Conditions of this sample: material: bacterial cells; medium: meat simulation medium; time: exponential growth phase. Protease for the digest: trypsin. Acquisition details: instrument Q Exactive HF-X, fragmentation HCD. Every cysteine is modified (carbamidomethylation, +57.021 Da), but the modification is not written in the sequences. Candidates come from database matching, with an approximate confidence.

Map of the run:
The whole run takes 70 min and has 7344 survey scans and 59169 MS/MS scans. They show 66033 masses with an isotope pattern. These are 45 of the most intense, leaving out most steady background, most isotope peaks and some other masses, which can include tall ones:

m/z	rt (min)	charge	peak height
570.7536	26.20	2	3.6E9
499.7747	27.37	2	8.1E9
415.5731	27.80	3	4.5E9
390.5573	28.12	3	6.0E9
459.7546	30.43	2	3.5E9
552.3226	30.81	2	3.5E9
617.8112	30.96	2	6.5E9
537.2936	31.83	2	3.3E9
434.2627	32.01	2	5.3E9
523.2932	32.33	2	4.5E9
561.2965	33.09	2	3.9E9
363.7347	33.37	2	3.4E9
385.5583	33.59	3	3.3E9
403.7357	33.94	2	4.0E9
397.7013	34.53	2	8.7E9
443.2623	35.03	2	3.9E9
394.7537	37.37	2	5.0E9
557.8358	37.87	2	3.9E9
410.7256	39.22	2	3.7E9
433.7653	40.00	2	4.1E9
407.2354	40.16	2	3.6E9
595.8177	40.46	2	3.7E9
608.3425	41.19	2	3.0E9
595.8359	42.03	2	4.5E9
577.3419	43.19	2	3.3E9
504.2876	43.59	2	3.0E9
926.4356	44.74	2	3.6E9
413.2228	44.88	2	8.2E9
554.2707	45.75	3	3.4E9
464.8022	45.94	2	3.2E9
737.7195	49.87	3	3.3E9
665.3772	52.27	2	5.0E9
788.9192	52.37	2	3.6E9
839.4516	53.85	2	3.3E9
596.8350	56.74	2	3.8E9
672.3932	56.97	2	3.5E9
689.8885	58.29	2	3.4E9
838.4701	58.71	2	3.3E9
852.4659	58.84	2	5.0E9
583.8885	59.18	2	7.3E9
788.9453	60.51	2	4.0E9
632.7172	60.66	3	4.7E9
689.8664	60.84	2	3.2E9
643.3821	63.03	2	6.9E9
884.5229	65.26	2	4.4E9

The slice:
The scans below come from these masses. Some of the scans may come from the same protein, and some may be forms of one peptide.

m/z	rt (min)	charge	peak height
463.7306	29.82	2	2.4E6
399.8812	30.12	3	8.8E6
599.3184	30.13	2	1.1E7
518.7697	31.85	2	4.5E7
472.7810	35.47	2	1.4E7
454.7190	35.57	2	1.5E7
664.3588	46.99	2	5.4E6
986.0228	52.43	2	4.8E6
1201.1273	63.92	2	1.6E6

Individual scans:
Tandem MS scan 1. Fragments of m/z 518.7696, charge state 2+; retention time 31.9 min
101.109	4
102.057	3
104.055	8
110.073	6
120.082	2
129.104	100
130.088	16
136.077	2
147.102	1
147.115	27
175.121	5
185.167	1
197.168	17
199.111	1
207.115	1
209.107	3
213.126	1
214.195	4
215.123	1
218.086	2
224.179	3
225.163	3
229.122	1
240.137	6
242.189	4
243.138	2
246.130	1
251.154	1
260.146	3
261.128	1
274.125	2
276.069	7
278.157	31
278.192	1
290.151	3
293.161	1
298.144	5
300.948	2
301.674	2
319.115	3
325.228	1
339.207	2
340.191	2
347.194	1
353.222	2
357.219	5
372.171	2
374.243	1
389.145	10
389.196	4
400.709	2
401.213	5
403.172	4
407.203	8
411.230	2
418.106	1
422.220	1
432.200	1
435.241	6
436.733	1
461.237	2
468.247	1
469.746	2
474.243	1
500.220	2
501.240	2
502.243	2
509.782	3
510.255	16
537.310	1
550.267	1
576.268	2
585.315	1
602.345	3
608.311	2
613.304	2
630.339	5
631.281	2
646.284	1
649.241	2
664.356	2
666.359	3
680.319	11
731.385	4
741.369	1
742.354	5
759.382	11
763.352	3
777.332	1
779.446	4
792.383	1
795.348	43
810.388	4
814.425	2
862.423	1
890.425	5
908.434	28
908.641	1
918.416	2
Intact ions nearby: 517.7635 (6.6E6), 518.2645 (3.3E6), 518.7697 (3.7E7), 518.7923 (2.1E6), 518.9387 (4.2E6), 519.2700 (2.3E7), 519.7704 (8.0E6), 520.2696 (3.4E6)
Peptide call: KIDCIEMK (prob. 99%)
Explained peaks: {"101.11": "a1", "102.06": "immonium E", "104.06": "immonium M", "129.10": "y1-H2O", "130.09": "y1-NH3", "147.12": "y1", "214.20": "a2", "224.18": "b2-H2O", "225.16": "b2-NH3", "229.12": "internal ID", "242.19": "b2", "243.14": "internal IE", "246.13": "internal CI-CO", "260.15": "y2-H2O", "261.13": "y2-NH3", "274.13": "internal CI", "276.07": "internal DC", "278.16": "y2", "339.21": "b3-H2O", "340.19": "b3-NH3", "357.22": "b3", "403.17": "internal CIE", "407.20": "y3", "500.22": "b4-NH3", "502.24": "internal IDCI", "510.26": "prec-NH3^2", "602.35": "a5", "613.30": "b5-NH3", "630.34": "b5", "680.32": "y5", "731.39": "a6", "741.37": "b6-H2O", "742.35": "b6-NH3", "759.38": "b6", "777.33": "y6-H2O", "795.35": "y6", "862.42": "a7", "890.43": "b7", "908.43": "y7"}

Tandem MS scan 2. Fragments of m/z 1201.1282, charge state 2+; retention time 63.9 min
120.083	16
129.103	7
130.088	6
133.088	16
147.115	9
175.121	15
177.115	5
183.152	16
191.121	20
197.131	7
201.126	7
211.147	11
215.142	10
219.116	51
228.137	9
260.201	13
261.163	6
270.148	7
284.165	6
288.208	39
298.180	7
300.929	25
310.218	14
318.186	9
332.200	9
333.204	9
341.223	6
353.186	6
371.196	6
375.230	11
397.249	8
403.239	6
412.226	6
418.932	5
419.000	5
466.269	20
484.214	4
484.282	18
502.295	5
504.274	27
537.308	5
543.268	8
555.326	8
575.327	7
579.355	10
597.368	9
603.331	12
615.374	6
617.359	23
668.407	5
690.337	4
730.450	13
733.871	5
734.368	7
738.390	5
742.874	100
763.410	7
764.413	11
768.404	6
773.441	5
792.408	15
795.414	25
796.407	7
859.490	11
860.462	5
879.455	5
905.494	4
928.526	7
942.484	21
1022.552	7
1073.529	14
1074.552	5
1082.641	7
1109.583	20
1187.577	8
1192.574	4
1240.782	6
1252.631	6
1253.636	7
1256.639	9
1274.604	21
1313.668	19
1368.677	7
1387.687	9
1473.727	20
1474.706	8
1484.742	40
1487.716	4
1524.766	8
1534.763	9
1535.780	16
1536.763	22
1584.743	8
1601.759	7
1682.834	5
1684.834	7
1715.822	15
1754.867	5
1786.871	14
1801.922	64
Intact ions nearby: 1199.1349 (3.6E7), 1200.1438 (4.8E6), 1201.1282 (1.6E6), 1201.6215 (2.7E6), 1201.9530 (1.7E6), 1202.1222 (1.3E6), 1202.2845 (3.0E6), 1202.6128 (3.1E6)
Peptide call: LTLSSIANQCGFSYEIIEDLK (prob. 90%)
Explained peaks: {"120.08": "immonium F", "129.10": "y1-H2O", "130.09": "y1-NH3", "147.12": "y1", "197.13": "b2-H2O", "215.14": "b2", "260.20": "y2", "310.22": "b3-H2O", "375.23": "y3", "397.25": "b4-H2O", "484.28": "b5-H2O", "502.30": "b5", "504.27": "y4", "597.37": "b6-H2O", "615.37": "b6", "617.36": "y5", "668.41": "b7-H2O", "730.45": "y6", "859.49": "y7", "928.53": "b9", "1022.55": "y8", "1109.58": "y9", "1256.64": "y10", "1313.67": "y11", "1473.73": "y12", "1584.74": "y13-NH3", "1601.76": "y13", "1715.82": "y14", "1786.87": "y15"}

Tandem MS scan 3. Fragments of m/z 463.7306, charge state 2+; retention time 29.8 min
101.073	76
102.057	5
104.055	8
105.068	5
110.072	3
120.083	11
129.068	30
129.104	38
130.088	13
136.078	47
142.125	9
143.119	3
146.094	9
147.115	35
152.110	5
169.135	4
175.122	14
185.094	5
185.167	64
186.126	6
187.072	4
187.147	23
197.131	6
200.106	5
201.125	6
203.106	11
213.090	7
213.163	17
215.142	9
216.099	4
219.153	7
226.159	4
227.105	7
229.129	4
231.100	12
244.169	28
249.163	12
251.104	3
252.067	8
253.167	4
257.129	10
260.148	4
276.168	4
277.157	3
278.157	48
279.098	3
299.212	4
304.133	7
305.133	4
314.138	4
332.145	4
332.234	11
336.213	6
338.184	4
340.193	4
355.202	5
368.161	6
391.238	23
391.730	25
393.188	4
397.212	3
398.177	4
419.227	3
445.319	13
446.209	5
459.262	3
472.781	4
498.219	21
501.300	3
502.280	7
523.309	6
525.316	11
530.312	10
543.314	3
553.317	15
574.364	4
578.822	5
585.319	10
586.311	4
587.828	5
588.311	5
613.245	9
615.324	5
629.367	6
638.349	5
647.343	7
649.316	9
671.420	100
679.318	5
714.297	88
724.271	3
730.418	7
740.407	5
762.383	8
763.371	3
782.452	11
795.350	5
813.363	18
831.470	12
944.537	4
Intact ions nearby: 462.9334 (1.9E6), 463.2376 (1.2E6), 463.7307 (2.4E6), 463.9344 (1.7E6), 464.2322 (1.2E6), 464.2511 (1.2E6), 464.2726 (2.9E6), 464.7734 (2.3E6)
Peptide call: IVTDCYR (prob. 99%)
Explained peaks: {"136.08": "immonium Y", "175.12": "y1", "185.17": "a2", "213.16": "b2", "338.18": "y2", "398.18": "y6-H2O^2", "498.22": "y3", "613.25": "y4", "714.30": "y5", "795.35": "y6-H2O", "813.36": "y6"}

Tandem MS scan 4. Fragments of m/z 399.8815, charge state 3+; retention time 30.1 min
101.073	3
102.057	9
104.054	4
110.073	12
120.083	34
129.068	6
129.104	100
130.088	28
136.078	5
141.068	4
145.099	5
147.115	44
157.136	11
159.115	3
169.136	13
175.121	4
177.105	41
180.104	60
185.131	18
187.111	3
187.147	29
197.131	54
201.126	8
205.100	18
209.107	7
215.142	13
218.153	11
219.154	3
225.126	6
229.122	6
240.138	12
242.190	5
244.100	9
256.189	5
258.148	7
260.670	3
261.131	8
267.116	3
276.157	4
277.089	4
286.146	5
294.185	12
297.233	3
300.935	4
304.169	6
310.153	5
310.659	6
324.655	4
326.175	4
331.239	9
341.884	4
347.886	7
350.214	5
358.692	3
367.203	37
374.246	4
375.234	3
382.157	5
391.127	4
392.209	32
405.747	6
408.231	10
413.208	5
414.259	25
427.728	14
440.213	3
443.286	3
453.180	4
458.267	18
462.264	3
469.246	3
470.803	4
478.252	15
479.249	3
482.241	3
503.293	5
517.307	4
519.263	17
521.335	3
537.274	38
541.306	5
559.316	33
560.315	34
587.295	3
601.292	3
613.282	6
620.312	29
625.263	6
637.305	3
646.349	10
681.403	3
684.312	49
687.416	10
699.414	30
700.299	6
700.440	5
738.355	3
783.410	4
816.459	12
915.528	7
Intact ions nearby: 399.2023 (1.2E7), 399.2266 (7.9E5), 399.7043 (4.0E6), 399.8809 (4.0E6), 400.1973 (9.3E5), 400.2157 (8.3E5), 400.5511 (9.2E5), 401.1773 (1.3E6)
Peptide call: ELTAHEADIAK (prob. 99%)
Explained peaks: {"102.06": "a1", "110.07": "immonium H", "129.10": "y1-H2O", "130.09": "y1-NH3", "147.12": "y1", "201.13": "y2-NH3", "215.14": "a2", "218.15": "y2", "225.13": "b2-H2O", "326.18": "b3-H2O", "331.24": "y3", "392.21": "y7^2", "427.73": "y8^2", "469.25": "y9-H2O^2", "478.25": "y9^2", "517.31": "y5", "646.35": "y6", "783.41": "y7"}

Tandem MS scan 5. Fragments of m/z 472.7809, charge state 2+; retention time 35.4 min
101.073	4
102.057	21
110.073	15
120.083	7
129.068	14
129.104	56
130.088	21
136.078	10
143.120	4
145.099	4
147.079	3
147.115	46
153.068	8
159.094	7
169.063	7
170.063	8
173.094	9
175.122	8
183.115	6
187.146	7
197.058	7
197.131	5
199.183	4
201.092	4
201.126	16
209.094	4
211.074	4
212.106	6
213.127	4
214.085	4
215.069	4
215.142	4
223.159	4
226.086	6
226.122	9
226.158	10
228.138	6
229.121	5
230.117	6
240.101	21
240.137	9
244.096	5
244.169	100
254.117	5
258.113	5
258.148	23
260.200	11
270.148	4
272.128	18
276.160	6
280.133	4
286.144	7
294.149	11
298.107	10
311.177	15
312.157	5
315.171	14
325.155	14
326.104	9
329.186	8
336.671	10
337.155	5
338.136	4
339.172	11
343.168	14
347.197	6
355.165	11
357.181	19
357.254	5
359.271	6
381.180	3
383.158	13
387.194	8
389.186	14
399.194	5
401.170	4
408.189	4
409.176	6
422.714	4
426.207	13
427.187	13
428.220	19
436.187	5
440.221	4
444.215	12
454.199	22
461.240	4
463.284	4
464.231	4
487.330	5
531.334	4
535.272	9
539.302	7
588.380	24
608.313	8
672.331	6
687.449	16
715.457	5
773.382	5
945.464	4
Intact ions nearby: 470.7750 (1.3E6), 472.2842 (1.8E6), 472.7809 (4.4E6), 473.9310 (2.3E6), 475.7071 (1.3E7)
Peptide call: EQVTQVLK (prob. 99%)
Explained peaks: {"101.07": "immonium Q", "102.06": "a1", "129.10": "y1-H2O", "130.09": "y1-NH3", "147.12": "y1", "230.12": "a2", "240.10": "b2-H2O", "244.17": "y4^2", "258.11": "b2", "260.20": "y2", "329.19": "a3", "339.17": "b3-H2O", "357.18": "b3", "359.27": "y3", "440.22": "b4-H2O", "487.33": "y4", "588.38": "y5", "687.45": "y6"}
Further peaks fit a co-eluting peptide: ENIITATHCVTR/3 at m/z 472.25, with y1 175.12, b2 244.10, y4 535.27, y5 672.33, y6 773.38, y8 945.46

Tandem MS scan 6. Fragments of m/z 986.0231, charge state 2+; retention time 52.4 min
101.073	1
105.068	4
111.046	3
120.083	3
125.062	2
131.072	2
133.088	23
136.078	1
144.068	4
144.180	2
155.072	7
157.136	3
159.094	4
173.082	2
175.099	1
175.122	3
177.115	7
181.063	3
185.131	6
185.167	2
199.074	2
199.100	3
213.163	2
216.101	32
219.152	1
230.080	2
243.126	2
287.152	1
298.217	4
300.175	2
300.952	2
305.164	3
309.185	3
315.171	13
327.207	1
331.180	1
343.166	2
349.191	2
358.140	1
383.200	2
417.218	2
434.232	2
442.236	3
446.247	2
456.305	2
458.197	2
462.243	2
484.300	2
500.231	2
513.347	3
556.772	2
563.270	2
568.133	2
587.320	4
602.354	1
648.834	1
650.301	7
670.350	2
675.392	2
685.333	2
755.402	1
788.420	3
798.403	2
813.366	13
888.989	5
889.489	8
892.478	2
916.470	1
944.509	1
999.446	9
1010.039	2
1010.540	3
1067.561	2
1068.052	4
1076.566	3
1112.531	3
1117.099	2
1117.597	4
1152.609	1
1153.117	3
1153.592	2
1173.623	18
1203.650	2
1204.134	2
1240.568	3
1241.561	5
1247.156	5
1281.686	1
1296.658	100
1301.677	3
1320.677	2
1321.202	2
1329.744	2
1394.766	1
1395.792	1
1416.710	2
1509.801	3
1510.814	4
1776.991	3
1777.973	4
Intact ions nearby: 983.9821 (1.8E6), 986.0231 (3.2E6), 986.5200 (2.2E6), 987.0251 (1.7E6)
Peptide call: IVNDLDQPPSPNLYMVR (prob. 90%)
Explained peaks: {"101.07": "immonium Q", "136.08": "immonium Y", "175.12": "y1", "185.17": "a2", "213.16": "b2", "327.21": "b3", "442.24": "b4", "587.32": "y10^2", "670.35": "b6", "798.40": "b7", "892.48": "y7", "1076.57": "y9", "1173.62": "y10", "1301.68": "y11", "1416.71": "y12"}

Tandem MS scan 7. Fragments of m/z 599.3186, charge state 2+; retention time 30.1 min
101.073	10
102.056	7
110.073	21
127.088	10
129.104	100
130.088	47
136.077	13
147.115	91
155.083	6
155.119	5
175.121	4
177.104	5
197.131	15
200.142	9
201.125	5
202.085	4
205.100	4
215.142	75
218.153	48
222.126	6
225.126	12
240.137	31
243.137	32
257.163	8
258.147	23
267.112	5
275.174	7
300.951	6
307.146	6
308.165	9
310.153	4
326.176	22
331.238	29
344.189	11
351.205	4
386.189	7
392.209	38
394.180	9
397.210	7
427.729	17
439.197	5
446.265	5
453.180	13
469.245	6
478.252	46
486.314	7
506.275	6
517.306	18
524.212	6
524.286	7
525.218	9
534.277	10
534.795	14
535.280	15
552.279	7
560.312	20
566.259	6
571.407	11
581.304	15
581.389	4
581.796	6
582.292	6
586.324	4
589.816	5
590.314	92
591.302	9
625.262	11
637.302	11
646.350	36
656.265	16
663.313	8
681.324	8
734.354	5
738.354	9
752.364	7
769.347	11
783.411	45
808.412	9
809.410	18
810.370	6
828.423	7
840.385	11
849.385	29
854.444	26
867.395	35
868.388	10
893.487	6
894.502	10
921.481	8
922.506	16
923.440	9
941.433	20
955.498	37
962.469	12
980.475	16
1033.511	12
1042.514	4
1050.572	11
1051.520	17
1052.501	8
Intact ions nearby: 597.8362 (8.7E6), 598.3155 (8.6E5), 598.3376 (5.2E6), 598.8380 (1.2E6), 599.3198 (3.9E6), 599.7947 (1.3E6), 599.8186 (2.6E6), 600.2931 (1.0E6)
The same neutral mass as scan 4, in a different charge state and at about the same time. The peaks in common include scan 4's y2, y3, y5, y6, y7, y7^2, y8^2 and y9^2.
Peptide call: ELTAHEADIAK (prob. 99%)
Explained peaks: {"102.06": "a1", "110.07": "immonium H", "129.10": "y1-H2O", "130.09": "y1-NH3", "147.12": "y1", "200.14": "y2-H2O", "201.13": "y2-NH3", "215.14": "a2", "218.15": "y2", "225.13": "b2-H2O", "243.14": "b2", "267.11": "internal HE", "310.15": "internal TAH", "326.18": "b3-H2O", "331.24": "y3", "344.19": "b3", "392.21": "y7^2", "397.21": "b4-H2O", "427.73": "y8^2", "439.20": "internal TAHE", "446.27": "y4", "453.18": "internal HEAD", "469.25": "y9-H2O^2", "478.25": "y9^2", "517.31": "y5", "524.29": "a5", "534.28": "b5-H2O", "534.80": "y10^2", "552.28": "b5", "590.31": "prec-H2O^2", "646.35": "y6", "663.31": "b6-H2O", "681.32": "b6", "734.35": "b7-H2O", "752.36": "b7", "783.41": "y7", "849.39": "b8-H2O", "854.44": "y8", "867.40": "b8", "955.50": "y9", "962.47": "b9-H2O", "980.48": "b9", "1033.51": "b10-H2O", "1050.57": "y10-H2O", "1051.52": "b10"}

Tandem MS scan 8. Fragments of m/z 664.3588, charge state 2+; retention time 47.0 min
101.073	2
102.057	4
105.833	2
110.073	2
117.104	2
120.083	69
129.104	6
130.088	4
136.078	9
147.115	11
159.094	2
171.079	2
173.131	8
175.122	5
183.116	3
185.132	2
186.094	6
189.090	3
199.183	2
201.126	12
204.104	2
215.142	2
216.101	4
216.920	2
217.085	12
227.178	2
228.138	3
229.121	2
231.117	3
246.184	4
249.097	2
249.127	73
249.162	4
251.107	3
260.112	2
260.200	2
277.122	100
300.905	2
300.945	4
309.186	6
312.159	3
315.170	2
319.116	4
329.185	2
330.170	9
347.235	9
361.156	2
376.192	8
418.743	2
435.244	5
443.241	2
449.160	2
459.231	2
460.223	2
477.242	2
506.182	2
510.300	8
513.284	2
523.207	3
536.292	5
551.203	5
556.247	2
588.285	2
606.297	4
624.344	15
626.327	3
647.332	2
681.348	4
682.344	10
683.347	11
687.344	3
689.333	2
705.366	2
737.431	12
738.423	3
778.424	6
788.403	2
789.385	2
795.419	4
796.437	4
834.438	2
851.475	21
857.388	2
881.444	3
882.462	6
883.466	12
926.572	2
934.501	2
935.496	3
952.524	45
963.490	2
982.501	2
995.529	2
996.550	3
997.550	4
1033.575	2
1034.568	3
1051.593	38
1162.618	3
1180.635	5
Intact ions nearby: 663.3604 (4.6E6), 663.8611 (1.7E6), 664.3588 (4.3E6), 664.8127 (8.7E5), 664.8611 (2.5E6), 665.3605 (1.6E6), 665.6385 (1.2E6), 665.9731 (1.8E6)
Peptide call: FEVTNLNYTVK (prob. 99%)
Explained peaks: {"102.06": "immonium E", "120.08": "immonium F", "129.10": "y1-H2O", "130.09": "y1-NH3", "136.08": "immonium Y", "147.12": "y1", "173.13": "internal VT-CO", "183.12": "internal VT-H2O", "201.13": "internal VT", "216.10": "internal TN", "228.14": "internal NL", "229.12": "internal EV", "246.18": "y2", "249.13": "a2", "277.12": "b2", "312.16": "internal EVT-H2O", "315.17": "internal VTN", "329.19": "internal TNL", "330.17": "internal EVT", "347.24": "y3", "376.19": "b3", "459.23": "b4-H2O", "477.24": "b4", "510.30": "y4", "624.34": "y5", "687.34": "b6-NH3", "737.43": "y6", "851.48": "y7", "935.50": "y8-NH3", "952.52": "y8", "1033.58": "y9-H2O", "1034.57": "y9-NH3", "1051.59": "y9", "1162.62": "y10-H2O", "1180.64": "y10"}

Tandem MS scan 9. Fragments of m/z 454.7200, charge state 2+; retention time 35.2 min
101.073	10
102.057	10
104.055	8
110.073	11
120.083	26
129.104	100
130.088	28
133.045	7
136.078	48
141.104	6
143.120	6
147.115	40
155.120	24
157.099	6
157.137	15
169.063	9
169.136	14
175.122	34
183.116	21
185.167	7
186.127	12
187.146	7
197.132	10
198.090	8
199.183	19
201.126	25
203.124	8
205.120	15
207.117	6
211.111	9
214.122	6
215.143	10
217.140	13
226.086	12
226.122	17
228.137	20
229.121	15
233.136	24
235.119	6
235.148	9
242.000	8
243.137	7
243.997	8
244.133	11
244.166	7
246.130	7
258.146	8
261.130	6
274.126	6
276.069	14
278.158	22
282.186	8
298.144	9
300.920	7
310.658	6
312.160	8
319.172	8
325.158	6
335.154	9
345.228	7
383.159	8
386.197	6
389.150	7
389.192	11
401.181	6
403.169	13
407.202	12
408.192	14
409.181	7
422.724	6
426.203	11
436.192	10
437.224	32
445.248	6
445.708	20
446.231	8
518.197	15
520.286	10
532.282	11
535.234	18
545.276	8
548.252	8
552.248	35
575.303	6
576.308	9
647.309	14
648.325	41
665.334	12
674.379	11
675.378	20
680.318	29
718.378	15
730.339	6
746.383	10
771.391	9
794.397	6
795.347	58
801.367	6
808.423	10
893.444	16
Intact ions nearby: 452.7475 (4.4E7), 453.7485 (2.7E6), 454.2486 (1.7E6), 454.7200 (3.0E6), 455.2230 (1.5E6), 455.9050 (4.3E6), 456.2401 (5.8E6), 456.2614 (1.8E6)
Compared with scan 1, this peptide measures about 128.10 Da lighter. Shared peaks include that scan's y1, y2, y3, y5 and y6. Moved by the same mass: that scan's b3 to 229.12 (b2 here).
Peptide call: IDCIEMK (prob. 99%)
Explained peaks: {"102.06": "immonium E", "104.06": "immonium M", "129.10": "y1-H2O", "130.09": "y1-NH3", "133.05": "immonium C(cam)", "147.12": "y1", "201.13": "a2", "211.11": "b2-H2O", "229.12": "b2", "261.13": "y2-NH3", "278.16": "y2", "389.15": "b3", "389.19": "y3-H2O", "403.17": "internal CIE", "407.20": "y3", "445.71": "prec-H2O^2", "518.20": "internal DCIE", "520.29": "y4", "680.32": "y5", "795.35": "y6"}

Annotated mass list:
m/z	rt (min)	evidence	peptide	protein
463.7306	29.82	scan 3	IVTDCYR	Uncharacterized protein (A0A1D2LUW1)
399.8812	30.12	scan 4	ELTAHEADIAK	Ferredoxin--NADP reductase (A0A1D2KSF8)
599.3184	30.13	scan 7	ELTAHEADIAK	Ferredoxin--NADP reductase (A0A1D2KSF8)
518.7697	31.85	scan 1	KIDCIEMK	Anti-sigma B factor RsbW (A0A1D2JZT6)
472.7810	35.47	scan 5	EQVTQVLK	Ferredoxin--NADP reductase (A0A1D2KSF8)
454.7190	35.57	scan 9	IDCIEMK	Anti-sigma B factor RsbW (A0A1D2JZT6)
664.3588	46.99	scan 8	FEVTNLNYTVK	Ferredoxin--NADP reductase (A0A1D2KSF8)
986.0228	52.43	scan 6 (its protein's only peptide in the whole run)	IVNDLDQPPSPNLYMVR	VanZ family protein (A0A1D2LPM1) (rests on one peptide)
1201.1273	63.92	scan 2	LTLSSIANQCGFSYEIIEDLK	Anti-sigma B factor RsbW (A0A1D2JZT6)

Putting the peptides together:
- Scans 1, 2 and 9: 3 peptides of Anti-sigma B factor RsbW (CNY62_09385, A0A1D2JZT6). These scans cover residues 5-12 and 25-45 of its 148 residues.
- Scans 4, 5, 7 and 8: 3 peptides of Ferredoxin--NADP reductase (BTBSAS_10012, A0A1D2KSF8). These scans cover residues 86-93, 135-145 and 186-196 of its 344 residues.